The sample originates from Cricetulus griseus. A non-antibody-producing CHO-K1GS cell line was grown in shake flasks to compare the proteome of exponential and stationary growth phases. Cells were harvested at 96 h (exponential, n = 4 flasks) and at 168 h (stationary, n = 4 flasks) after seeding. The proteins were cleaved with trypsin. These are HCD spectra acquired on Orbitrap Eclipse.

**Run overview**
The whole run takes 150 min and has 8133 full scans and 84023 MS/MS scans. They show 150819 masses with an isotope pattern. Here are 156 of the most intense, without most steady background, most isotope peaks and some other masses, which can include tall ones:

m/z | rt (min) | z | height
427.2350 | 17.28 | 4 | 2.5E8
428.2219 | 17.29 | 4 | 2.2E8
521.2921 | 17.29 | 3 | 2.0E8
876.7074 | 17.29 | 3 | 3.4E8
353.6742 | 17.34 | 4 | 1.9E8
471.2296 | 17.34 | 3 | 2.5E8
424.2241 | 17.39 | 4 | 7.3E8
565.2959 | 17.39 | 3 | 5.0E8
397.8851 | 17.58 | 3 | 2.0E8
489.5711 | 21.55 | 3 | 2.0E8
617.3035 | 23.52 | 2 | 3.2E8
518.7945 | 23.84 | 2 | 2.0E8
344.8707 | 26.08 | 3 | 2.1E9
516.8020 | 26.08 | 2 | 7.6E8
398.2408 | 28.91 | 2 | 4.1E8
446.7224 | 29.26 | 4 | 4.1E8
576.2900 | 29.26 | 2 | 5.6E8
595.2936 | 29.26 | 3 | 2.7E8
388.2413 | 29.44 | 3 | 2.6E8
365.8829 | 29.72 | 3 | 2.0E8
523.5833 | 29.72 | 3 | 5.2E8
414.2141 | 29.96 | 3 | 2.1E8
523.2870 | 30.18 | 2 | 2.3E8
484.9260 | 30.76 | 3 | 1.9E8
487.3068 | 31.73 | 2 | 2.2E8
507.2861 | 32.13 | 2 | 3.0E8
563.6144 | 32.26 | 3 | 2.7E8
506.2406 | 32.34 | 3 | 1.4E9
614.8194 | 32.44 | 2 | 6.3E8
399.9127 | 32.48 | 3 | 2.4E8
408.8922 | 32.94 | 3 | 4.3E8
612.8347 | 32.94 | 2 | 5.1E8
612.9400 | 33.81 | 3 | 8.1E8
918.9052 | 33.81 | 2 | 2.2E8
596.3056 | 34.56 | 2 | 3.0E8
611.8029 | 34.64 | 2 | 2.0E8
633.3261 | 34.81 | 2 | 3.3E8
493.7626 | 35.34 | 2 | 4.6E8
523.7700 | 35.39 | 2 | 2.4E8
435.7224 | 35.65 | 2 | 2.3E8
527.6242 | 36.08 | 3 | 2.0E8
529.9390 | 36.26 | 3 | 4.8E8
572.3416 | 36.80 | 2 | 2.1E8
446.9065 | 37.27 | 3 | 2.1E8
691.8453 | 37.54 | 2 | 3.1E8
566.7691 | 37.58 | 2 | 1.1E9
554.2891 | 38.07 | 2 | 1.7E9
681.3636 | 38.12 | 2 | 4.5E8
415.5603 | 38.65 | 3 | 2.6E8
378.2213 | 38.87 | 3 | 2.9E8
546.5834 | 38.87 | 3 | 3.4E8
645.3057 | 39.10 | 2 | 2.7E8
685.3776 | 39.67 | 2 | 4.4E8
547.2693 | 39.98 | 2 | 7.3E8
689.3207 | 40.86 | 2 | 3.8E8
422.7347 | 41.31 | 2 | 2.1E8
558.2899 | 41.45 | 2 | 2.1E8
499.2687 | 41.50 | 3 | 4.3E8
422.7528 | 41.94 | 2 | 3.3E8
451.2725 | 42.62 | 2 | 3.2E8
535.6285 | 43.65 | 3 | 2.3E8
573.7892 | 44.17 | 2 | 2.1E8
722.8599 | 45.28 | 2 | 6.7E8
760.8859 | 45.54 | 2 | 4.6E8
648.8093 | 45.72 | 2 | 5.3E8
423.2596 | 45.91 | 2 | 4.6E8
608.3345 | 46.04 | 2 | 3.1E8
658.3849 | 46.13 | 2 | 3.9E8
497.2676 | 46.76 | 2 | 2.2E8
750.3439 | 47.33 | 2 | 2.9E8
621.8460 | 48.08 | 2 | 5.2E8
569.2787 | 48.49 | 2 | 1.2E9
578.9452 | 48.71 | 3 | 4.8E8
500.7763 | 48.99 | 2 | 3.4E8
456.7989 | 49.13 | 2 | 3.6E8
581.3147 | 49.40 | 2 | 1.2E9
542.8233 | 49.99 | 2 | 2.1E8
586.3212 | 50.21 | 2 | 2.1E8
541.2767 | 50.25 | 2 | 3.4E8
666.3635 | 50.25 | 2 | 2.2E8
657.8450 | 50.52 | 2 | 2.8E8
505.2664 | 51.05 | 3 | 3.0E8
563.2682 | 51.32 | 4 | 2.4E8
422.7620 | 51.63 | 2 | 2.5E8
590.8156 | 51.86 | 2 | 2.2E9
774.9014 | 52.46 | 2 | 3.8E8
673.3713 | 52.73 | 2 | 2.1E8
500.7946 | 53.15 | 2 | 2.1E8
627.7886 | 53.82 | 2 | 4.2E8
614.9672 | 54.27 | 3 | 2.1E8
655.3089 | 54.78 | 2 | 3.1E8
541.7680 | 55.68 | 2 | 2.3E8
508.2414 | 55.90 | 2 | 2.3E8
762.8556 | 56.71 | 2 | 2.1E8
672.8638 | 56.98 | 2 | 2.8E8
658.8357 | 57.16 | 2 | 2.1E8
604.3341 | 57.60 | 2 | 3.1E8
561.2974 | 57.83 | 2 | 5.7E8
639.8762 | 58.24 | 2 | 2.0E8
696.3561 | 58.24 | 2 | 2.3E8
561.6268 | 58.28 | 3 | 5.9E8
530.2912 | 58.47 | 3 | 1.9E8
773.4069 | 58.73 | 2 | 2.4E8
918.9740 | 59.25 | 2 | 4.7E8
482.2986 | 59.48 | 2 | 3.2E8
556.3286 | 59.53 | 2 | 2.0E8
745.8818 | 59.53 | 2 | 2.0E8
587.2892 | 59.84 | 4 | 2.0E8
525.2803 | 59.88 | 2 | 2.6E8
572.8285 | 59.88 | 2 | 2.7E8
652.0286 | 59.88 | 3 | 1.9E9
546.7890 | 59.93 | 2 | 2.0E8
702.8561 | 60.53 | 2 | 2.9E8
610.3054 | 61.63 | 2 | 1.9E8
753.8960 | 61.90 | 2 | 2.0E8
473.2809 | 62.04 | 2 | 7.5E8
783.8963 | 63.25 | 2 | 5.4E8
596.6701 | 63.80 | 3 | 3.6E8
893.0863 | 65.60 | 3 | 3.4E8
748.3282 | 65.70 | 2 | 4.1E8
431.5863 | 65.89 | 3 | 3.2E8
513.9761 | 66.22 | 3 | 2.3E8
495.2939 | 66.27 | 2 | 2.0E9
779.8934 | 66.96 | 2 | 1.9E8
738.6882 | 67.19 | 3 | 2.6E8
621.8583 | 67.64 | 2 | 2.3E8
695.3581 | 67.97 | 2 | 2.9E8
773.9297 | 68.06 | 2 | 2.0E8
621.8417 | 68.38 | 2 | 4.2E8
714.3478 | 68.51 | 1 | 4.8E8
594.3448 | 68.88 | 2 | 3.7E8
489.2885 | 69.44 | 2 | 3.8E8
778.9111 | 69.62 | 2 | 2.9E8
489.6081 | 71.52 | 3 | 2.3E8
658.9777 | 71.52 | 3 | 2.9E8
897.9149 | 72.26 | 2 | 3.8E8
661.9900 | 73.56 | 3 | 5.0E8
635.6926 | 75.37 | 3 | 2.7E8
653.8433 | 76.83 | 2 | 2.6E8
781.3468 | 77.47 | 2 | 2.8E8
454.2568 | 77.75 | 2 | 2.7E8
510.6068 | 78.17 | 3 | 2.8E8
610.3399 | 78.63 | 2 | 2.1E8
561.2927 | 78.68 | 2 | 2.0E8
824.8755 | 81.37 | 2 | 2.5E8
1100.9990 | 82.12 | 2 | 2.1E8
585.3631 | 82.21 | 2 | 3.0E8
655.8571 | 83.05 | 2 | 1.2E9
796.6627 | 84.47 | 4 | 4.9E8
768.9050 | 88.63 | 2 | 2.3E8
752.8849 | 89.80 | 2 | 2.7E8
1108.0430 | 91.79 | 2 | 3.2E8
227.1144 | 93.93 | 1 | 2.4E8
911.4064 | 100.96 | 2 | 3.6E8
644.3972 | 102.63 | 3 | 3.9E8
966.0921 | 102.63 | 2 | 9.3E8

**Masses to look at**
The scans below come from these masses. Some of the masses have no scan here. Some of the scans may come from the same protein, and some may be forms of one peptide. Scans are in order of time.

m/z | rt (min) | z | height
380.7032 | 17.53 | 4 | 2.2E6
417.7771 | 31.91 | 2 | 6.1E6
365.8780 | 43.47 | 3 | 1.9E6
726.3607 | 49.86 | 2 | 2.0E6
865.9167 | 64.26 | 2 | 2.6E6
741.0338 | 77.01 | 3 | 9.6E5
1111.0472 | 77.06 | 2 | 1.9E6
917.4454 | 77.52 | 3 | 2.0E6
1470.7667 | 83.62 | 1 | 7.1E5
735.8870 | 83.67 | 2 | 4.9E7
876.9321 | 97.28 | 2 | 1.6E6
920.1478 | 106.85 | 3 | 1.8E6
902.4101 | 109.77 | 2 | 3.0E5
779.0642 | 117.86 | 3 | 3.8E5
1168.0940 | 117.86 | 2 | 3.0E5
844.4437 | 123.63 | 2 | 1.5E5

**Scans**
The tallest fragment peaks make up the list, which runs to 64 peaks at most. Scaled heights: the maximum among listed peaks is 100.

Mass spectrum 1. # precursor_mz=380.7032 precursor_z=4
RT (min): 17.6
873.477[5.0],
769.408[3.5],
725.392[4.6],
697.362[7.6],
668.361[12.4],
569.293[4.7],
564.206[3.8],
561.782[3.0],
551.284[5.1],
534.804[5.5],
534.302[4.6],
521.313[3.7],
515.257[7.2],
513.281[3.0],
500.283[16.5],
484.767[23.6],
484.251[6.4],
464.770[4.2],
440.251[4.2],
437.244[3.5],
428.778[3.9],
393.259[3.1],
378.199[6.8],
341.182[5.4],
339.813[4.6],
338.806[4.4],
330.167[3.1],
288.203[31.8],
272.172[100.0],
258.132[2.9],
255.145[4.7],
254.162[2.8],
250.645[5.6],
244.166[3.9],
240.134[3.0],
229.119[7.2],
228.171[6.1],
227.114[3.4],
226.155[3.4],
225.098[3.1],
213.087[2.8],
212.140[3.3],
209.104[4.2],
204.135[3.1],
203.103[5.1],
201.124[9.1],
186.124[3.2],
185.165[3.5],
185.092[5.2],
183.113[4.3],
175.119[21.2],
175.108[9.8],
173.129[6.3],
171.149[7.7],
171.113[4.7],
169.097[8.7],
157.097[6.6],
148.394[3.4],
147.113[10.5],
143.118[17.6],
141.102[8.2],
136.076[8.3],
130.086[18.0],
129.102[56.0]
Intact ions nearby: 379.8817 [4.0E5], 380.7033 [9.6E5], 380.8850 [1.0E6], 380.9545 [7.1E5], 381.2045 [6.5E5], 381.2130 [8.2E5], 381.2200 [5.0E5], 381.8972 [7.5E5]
Peak annotations: y1-H2O (129.102) | y1-NH3 (130.086) | y1 (147.113) | a2 (171.149) | y5 (515.257) | y4 (378.199) | y9-H2O 2+ (484.251) | y2-H2O (186.124) | y2 (204.135) | y10 2+ (561.782) | y5 2+ (258.132)
Proposed sequence: VVQAHEDIIHSSGK
Assignment confidence: 90%

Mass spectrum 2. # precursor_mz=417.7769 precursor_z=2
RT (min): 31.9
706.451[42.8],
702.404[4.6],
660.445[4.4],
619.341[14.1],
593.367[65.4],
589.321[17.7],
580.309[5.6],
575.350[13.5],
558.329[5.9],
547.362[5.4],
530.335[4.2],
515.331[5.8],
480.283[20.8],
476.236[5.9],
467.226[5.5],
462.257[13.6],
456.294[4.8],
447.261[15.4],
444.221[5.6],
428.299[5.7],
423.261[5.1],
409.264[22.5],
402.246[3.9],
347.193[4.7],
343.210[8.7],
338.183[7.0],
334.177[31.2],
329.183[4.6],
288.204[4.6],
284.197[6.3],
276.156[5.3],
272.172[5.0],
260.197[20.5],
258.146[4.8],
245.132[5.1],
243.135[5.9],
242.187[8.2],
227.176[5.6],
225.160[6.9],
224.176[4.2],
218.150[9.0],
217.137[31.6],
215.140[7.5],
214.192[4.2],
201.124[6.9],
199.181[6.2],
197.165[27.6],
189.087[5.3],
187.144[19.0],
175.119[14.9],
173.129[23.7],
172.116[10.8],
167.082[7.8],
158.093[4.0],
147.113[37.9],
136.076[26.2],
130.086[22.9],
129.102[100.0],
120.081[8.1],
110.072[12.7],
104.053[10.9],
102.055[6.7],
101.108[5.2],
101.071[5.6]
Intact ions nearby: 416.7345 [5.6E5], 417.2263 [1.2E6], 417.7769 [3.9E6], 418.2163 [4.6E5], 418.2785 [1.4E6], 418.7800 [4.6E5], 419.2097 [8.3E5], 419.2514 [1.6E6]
Peak annotations: y1-H2O (129.102) | y5 (593.367) | y6 (706.451) | y1 (147.113) | int. LGY (334.177) | immonium Y (136.076) | y1-NH3 (130.086) | parent-NH3 2+ (409.264) | y4 (480.283) | y2 (260.197) | int. ILGY (447.261) | b5 (575.350) | b2 (242.187) | b2-NH3 (225.160) | int. ILG (284.197) | b5-NH3 (558.329) | a5 (547.362) | a1 (101.108) | y3 (423.261) | b2-H2O (224.176) | a2 (214.192)
Proposed sequence: KILGYIK
Assignment confidence: 65%
Competing matches: KLLGYLK (prob. 30%)

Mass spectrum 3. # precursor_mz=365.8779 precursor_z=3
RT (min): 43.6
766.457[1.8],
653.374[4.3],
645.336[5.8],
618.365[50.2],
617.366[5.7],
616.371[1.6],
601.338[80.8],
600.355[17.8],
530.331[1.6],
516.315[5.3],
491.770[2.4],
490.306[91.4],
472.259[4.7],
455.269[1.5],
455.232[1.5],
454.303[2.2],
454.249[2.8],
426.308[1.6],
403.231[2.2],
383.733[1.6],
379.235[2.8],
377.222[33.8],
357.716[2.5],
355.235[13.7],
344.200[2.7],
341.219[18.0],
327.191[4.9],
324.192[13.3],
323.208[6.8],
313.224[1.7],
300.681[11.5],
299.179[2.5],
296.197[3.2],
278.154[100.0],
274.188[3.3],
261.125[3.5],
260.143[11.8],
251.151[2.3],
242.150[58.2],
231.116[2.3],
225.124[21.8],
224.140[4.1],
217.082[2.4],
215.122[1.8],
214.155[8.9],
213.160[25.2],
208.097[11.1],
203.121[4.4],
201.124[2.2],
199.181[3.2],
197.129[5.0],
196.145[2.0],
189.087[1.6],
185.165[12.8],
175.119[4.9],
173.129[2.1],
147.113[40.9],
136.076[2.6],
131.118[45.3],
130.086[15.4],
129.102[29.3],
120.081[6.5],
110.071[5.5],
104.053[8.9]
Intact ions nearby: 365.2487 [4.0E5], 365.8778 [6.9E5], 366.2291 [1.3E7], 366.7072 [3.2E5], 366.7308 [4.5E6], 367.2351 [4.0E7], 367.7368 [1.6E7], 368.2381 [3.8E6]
Peak annotations: immonium H (110.071) | y4 (516.315) | y1 (175.119) | y5 2+ (327.191) | y5 (653.374) | y2 (274.188) | y8 2+ (491.770) | b2 (201.124) | y3 (403.231) | a2 (173.129) | y6 (766.457) | y6 2+ (383.733)
Proposed sequence: LSELHLEVR
Assignment confidence: 90%

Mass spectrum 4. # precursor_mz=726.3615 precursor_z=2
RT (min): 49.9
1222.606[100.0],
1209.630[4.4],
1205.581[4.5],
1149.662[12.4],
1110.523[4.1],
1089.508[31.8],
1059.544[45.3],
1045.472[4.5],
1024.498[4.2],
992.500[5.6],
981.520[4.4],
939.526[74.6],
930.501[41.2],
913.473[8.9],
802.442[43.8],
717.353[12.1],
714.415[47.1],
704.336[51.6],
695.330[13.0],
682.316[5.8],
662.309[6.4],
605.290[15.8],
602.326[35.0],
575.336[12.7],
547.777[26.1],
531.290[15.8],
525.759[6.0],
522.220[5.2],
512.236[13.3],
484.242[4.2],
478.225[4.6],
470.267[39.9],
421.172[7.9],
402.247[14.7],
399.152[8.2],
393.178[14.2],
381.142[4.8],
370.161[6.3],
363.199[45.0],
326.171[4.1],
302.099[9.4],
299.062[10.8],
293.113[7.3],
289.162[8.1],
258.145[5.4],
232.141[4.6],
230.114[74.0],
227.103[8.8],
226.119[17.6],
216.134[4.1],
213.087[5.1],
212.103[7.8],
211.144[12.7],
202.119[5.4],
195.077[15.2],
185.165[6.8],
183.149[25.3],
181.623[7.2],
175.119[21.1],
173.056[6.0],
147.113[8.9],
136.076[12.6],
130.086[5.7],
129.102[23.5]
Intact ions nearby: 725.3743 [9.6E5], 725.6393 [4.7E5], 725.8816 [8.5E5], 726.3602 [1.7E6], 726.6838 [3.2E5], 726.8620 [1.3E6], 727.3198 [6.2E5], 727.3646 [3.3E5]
Peak annotations: y10 (1222.606) | b2 (230.114) | y9 (1059.544) | y7 (802.442) | y8 (930.501) | y5 (602.326) | y1 (175.119) | y4 (531.290) | y3 (402.247) | b3 (393.178) | immonium Y (136.076) | parent-H2O 2+ (717.353) | y8-NH3 (913.473) | y2 (289.162) | int. QYE (421.172) | b2-H2O (212.103) | int. YE (293.113) | a2 (202.119) | b4 (522.220) | b2-NH3 (213.087) | y10-NH3 (1205.581)
Proposed sequence: TQYEQSLAELNR
Assignment confidence: 99%

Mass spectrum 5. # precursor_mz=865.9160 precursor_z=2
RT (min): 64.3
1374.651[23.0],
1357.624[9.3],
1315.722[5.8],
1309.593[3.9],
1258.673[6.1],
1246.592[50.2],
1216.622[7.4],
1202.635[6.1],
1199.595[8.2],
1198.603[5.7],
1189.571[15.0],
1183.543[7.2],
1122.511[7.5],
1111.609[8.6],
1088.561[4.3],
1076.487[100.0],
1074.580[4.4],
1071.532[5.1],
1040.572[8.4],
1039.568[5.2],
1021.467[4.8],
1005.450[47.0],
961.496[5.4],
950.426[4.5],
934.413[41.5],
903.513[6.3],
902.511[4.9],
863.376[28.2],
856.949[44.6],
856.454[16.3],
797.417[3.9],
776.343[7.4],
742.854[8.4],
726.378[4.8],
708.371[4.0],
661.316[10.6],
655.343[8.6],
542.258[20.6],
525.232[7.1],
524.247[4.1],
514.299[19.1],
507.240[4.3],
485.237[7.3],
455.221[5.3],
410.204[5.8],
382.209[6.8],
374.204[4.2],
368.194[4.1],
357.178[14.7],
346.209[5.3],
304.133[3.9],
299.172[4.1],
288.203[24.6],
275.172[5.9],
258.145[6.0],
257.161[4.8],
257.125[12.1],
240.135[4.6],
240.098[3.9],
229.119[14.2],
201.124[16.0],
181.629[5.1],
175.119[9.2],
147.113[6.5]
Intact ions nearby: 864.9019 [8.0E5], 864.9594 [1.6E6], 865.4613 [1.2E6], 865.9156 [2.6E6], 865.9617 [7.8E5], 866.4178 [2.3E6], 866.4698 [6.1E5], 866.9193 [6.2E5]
Peak annotations: y10 (1076.487) | y12 (1246.592) | y9 (1005.450) | y8 (934.413) | y7 (863.376) | y2 (288.203) | y13 (1374.651) | b5 (542.258) | a2 (201.124) | y11 (1189.571) | b3 (357.178) | b2 (229.119) | int. QQ (257.125) | y5 (661.316) | y13-NH3 (1357.624) | y1 (175.119) | b6 (655.343) | y14-H2O 2+ (742.854) | y6 (776.343) | b4 (485.237) | b5-NH3 (525.232) | b7 (726.378) | b5-H2O (524.247) | int. QGI (299.172) | b7-H2O (708.371) | b8 (797.417)
Proposed sequence: DLQQGIAAASDEEDLR
Assignment confidence: 99%
Probably co-isolated: QTELFAHFIQPAAQK (2+, m/z 864.96): y1 (147.113) | y2 (275.172) | y3 (346.209) | y5 (514.299) | y8 (902.511) | y9 (1039.568)

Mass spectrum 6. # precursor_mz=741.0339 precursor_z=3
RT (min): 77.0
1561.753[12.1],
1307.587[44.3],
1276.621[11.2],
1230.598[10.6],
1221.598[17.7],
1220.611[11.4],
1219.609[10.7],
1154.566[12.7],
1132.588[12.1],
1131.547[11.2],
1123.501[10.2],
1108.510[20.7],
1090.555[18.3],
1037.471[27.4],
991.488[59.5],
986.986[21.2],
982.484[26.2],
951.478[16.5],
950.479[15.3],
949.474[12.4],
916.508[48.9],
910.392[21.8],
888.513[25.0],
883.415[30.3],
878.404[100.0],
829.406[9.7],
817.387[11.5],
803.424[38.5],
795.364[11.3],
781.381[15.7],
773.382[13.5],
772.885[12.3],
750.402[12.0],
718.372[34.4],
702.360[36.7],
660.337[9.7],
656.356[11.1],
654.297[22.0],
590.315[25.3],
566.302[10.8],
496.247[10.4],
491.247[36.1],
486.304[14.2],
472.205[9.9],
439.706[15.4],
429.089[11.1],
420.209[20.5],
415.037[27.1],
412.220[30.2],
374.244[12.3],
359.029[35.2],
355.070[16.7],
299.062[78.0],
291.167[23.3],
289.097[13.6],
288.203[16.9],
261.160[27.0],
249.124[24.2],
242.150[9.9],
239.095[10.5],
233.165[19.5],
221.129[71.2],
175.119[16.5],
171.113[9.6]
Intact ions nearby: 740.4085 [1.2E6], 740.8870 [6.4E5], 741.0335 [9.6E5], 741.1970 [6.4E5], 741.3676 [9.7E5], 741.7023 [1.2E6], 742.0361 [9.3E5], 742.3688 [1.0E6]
Peak annotations: y8 (878.404) | a2 (221.129) | y9 (991.488) | y5 (491.247) | y7 (718.372) | int. PTVN (412.220) | y6 (590.315) | b2 (249.124) | y3 (291.167) | y19 2+ (986.986) | y4 (420.209) | y10 (1090.555) | y15 2+ (781.381) | y8 2+ (439.706) | y15 (1561.753) | y11 iso1 (1220.611) | y12 (1276.621) | y11 (1219.609) | b12 (1230.598) | y9 2+ (496.247) | int. PSTGE (472.205) | b6 (660.337)
Proposed sequence: TFPTVNPSTGEVIC(cam)QVAEGSK
Assignment confidence: 99%
Probably co-isolated: LFLAGYDPTPTMR (2+, m/z 741.38): y1 (175.119) | b2 (261.160) | b3 (374.244) | y6 (702.360) | y7 (817.387) | y9 (1037.471) | y10 (1108.510) | y11 (1221.598)

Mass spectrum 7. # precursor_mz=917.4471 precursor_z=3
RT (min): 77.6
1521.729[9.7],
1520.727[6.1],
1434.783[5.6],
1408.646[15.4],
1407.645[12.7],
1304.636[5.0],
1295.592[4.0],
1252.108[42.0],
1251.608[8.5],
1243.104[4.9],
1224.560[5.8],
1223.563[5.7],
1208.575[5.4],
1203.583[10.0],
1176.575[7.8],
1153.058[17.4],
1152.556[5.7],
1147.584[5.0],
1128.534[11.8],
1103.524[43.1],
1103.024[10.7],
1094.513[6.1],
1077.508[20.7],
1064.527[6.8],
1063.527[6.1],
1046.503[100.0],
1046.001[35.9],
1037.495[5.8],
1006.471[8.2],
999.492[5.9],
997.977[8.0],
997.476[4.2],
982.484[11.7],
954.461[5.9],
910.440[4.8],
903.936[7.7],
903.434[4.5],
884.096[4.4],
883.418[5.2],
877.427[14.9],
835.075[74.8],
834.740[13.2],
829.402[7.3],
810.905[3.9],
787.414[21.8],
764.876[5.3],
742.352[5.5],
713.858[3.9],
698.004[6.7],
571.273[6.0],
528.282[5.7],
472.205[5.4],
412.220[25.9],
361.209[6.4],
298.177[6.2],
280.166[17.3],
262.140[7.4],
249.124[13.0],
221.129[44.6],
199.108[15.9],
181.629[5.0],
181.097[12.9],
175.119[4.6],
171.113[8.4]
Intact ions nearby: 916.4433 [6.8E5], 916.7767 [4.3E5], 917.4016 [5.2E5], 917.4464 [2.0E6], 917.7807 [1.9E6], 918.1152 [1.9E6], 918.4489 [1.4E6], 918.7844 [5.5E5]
Relative to scan 6, the neutral mass is about 529.24 Da heavier. Recurring here: that scan's b2. Moved by the same mass, divided by the ion's charge: scan 6's y8 to 1407.645 (y13 here), y9 to 1520.727 (y14 here), y15 2+ to 1046.001 (y20 2+ here), y19 2+ to 1251.608 (y24 2+ here).
Peak annotations: a2 (221.129) | y20 2+ (1046.001) | int. PTVN (412.220) | y10 (1077.508) | int. PTV-H2O (280.166) | y13 iso1 (1408.646) | y8 (877.427) | y24 3+ (834.740) | b2 (249.124) | y13 (1407.645) | y21 2+ (1103.024) | y14 iso1 (1521.729) | y24 2+ (1251.608) | y9 (1006.471) | y19 2+ iso1 (997.977) | y11 (1176.575) | y17 2+ iso1 (903.936) | y2 (262.140) | b21-H2O 2+ (1064.527) | y3 (361.209) | int. PTV (298.177) | y14 (1520.727) | y21-NH3 2+ (1094.513) | int. PSTGEV (571.273) | y20-NH3 2+ (1037.495) | y22 2+ (1152.556) | b5-H2O (528.282) | int. PSTGE (472.205) | y12 (1304.636) | y24-NH3 2+ (1243.104) | y17 2+ (903.434) | y19 2+ (997.476)
Proposed sequence: TFPTVNPSTGEVICQVAEGSKEDVDK
Assignment confidence: 99%

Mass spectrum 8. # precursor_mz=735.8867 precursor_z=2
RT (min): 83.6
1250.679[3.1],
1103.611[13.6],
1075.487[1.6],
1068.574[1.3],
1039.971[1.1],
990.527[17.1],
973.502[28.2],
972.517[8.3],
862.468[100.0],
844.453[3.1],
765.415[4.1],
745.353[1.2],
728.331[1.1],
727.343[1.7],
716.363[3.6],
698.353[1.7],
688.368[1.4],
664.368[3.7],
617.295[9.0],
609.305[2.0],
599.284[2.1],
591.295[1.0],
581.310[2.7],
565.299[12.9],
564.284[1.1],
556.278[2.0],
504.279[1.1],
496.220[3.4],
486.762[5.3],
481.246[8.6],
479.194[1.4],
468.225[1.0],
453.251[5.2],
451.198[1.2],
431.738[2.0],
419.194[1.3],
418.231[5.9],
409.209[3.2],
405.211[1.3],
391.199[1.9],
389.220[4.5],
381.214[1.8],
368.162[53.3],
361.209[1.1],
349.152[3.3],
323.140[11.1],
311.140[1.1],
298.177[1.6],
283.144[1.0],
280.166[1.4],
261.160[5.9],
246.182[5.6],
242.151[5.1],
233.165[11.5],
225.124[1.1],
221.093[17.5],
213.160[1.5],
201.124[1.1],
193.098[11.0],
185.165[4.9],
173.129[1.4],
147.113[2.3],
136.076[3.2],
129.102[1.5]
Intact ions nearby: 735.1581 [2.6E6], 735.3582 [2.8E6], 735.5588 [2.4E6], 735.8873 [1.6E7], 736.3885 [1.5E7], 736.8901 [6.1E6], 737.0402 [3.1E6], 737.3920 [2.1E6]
Peak annotations: y8 (862.468) | b3 (368.162) | y9-NH3 (973.502) | b2 (221.093) | y9 (990.527) | y10 (1103.611) | y5 (565.299) | int. FI-CO (233.165) | a2 (193.098) | b4 (481.246) | y9-H2O (972.517) | y4 (418.231) | int. FI (261.160) | y2 (246.182) | y9-H2O 2+ (486.762) | a4 (453.251) | int. IQ (242.151) | int. FIQ (389.220) | y7 (765.415) | y6 (664.368) | immonium Y (136.076) | y11 (1250.679) | y8-H2O (844.453) | a5 (581.310) | y1 (147.113) | b5 (609.305) | y8 2+ (431.738) | int. PTV (298.177) | y1-H2O (129.102) | int. PTV-H2O (280.166) | int. TV-CO (173.129) | int. VFGD (419.194) | y3 (361.209) | int. TV (201.124) | int. YF (311.140) | int. YF-CO (283.144) | b5-H2O (591.295)
Proposed sequence: GYFIQPTVFGDVK
Assignment confidence: 99%
Probably co-isolated: VLDGMTVVHSIELQATDDHDRPFTDC(cam)TIVNSGK (5+, m/z 734.96): b2 (213.160) | y4 (405.211) | y5 (504.279) | b6 (617.295) | b7 (716.363)

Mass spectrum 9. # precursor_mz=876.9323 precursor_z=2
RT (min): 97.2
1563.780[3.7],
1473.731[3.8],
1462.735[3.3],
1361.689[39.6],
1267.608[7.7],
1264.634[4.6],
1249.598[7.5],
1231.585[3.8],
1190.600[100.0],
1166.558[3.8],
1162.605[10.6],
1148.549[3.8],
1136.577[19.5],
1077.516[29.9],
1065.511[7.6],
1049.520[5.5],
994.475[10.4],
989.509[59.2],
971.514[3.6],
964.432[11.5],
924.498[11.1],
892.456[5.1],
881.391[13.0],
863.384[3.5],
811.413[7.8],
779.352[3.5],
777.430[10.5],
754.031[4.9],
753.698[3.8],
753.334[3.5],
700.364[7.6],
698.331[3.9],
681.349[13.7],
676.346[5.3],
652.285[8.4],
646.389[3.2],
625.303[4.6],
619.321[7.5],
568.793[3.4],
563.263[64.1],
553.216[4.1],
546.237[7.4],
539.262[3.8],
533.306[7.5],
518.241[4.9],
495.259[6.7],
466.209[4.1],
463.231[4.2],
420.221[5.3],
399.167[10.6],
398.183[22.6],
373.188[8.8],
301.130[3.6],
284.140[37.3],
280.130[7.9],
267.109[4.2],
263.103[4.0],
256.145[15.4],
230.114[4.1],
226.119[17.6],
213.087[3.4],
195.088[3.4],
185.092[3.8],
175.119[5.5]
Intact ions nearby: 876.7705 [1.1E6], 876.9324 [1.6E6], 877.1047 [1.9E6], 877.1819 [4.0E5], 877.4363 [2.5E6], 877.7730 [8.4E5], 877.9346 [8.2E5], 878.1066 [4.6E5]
Peak annotations: b11 (1190.600) | y4 (563.263) | b10 (1077.516) | int. PWN (398.183) | b9 (964.432) | a11 (1162.605) | y2 (280.130) | b6 (619.321) | y4-NH3 (546.237) | a10 (1049.520) | y5 (676.346) | b4 (463.231) | b2 (267.109) | y3 (466.209) | y2-NH3 (263.103) | b10 2+ (539.262) | b13 (1473.731) | b7 (779.352)
Proposed sequence: HEPVGVC(cam)GQIIPWNF
Assignment confidence: 99%

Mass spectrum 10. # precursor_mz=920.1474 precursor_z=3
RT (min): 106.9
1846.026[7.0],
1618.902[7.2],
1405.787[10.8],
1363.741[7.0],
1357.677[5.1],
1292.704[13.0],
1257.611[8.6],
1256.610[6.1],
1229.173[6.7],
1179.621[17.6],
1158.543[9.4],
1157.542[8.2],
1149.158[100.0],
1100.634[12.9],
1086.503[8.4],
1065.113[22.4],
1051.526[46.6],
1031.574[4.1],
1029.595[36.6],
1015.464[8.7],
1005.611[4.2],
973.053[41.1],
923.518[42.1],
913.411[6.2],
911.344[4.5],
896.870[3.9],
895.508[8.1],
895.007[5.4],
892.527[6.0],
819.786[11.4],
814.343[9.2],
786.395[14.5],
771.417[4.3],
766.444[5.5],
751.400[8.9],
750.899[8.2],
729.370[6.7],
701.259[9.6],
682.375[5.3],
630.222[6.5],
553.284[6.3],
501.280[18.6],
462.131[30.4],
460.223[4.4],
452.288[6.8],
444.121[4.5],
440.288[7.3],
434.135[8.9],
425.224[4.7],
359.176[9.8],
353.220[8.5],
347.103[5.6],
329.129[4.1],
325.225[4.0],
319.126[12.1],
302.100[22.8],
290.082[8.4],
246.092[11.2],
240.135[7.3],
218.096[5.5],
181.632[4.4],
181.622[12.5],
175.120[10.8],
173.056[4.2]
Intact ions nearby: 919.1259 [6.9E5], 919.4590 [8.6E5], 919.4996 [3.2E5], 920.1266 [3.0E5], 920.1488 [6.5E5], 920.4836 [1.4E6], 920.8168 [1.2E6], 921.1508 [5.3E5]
Peak annotations: -
Proposed sequence: unidentified

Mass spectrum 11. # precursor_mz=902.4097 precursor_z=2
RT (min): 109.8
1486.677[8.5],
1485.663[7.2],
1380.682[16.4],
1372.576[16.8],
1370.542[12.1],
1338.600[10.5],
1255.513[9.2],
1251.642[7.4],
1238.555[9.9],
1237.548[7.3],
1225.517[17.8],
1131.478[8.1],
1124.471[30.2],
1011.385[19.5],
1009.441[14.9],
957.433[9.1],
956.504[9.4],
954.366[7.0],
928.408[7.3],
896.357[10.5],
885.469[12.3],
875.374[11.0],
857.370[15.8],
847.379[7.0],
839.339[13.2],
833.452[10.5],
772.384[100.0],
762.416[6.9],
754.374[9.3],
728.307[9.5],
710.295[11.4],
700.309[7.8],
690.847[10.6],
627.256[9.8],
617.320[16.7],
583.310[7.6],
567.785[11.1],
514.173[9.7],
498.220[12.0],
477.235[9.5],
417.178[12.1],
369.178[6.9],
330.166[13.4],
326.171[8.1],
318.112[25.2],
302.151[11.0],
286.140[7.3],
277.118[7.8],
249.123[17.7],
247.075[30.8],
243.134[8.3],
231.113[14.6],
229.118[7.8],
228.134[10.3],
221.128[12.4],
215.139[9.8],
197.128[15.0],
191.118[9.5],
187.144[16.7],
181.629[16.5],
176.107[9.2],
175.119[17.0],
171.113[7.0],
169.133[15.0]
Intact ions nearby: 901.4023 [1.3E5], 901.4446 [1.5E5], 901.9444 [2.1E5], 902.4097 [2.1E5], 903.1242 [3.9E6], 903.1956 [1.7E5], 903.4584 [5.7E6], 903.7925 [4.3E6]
Peak annotations: -
Proposed sequence: unknown

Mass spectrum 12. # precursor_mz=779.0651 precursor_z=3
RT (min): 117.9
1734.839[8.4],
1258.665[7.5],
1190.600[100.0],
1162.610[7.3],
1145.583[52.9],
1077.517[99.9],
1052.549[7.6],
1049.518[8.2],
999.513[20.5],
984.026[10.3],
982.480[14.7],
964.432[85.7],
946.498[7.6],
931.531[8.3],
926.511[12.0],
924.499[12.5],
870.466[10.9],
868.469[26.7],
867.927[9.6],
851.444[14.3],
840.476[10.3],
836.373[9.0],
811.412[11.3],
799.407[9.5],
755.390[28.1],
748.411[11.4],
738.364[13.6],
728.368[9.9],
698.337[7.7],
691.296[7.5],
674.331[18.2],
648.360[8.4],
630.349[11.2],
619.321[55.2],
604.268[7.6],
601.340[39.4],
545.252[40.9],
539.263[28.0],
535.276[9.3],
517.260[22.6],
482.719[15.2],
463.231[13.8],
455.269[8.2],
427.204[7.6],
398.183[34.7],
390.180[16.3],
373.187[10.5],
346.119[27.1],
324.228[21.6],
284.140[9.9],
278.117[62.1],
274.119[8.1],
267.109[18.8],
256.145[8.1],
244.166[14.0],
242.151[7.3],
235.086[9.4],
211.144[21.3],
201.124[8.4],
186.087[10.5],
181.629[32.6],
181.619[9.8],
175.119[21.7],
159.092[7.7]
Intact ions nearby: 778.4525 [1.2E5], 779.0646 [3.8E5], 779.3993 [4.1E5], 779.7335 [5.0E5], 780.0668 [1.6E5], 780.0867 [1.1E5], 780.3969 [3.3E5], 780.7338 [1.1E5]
Relative to scan 9, the neutral mass is about 582.32 Da heavier. Shared peaks include that scan's b2, b4, b6, b9, b10, b10 2+ and b11. Moved by the same mass: scan 9's y4 to 1145.583 (y9 here), y5 to 1258.665 (y10 here).
Peak annotations: b11 (1190.600) | b10 (1077.517) | b9 (964.432) | y2 (278.117) | b6 (619.321) | y9 (1145.583) | int. PWNF (545.252) | y5 (601.340) | int. PWN (398.183) | int. PWNFPL (755.390) | b10 2+ (539.263) | int. C(cam)GQ (346.119) | int. IIP (324.228) | int. IP (211.144) | b2 (267.109) | b7 2+ (390.180) | b9 2+ (482.719) | b4 (463.231) | y6 (748.411) | int. GQ (186.087) | int. PW (284.140) | b13-H2O 2+ (728.368) | b15 2+ (867.927) | b8 (836.373) | b15 (1734.839) | int. PLLM (455.269) | a10 (1049.518) | int. PW-CO (256.145) | immonium W (159.092) | y10 (1258.665) | a11 (1162.610) | int. QI (242.151)
Proposed sequence: HEPVGVC(cam)GQIIPWNFPLLMQ
Assignment confidence: 99%

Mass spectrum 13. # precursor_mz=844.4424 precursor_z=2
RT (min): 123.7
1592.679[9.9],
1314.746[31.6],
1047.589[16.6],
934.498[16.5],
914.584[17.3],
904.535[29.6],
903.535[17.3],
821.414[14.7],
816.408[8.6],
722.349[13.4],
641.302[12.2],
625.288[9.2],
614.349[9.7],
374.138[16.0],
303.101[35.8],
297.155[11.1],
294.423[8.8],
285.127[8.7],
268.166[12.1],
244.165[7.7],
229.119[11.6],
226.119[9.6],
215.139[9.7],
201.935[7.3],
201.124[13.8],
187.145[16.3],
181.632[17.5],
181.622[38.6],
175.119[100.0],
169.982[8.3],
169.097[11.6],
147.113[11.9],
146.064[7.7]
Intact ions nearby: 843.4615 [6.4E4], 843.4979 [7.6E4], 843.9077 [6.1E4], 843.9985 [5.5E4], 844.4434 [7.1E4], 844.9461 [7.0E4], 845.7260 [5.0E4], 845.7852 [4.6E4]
Peak annotations: b2 (303.101) | y14 (1314.746) | y11 (1047.589) | y10 (934.498) | b3 (374.138) | y9 (821.414) | y8 (722.349) | b6 (641.302) | int. PAV (268.166) | y1 (147.113) | a1 (146.064)
Proposed sequence: (ac)-MEAPAVLLVMGVSGSGK
Assignment confidence: 90%

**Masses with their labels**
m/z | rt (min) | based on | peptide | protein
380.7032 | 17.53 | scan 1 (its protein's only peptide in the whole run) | VVQAHEDIIHSSGK | Cryz (rests on one peptide)
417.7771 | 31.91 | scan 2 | KILGYIK (I or L uncertain) | aldehyde dehydrogenase (NAD(+)) (A0A061IA65)
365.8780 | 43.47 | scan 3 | LSELHLEVR | Pacsin3
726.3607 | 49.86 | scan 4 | TQYEQSLAELNR | Pacsin3
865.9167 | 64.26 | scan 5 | DLQQGIAAASDEEDLR | Pacsin3
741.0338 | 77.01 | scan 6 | TFPTVNPSTGEVIC(cam)QVAEGSK | aldehyde dehydrogenase (NAD(+)) (A0A061IA65)
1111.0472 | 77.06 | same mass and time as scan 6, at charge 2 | TFPTVNPSTGEVIC(cam)QVAEGSK | aldehyde dehydrogenase (NAD(+)) (A0A061IA65)
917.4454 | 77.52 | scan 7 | TFPTVNPSTGEVICQVAEGSKEDVDK | aldehyde dehydrogenase (NAD(+)) (A0A061IA65)
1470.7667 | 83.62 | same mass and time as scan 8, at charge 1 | GYFIQPTVFGDVK | aldehyde dehydrogenase (NAD(+)) (A0A061IA65)
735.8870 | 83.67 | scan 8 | GYFIQPTVFGDVK | aldehyde dehydrogenase (NAD(+)) (A0A061IA65)
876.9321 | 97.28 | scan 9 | HEPVGVC(cam)GQIIPWNF | aldehyde dehydrogenase (NAD(+)) (A0A061IA65)
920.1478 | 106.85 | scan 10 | unknown | -
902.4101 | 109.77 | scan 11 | unknown | -
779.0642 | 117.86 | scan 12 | HEPVGVC(cam)GQIIPWNFPLLMQ | aldehyde dehydrogenase (NAD(+)) (A0A061IA65)
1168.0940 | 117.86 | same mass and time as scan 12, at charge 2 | HEPVGVC(cam)GQIIPWNFPLLMQ | aldehyde dehydrogenase (NAD(+)) (A0A061IA65)
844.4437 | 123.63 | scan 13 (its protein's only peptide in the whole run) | (ac)-MEAPAVLLVMGVSGSGK | Gluconokinase (A0A9J7GXJ3) (rests on one peptide)

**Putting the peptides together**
- Scans 2, 6, 7, 8, 9 and 12: 6 peptides of aldehyde dehydrogenase (NAD(+)) (H671_4g11405, A0A061IA65). These scans cover residues 1002-1027, 1122-1141, 1318-1324 and 1344-1356 of its 2661 residues.
- Scans 3, 4 and 5: 3 peptides of Protein kinase C and casein kinase II substrate protein 3 (Pacsin3, G3GYK0). These scans cover residues 91-99, 204-215 and 267-282 of its 426 residues.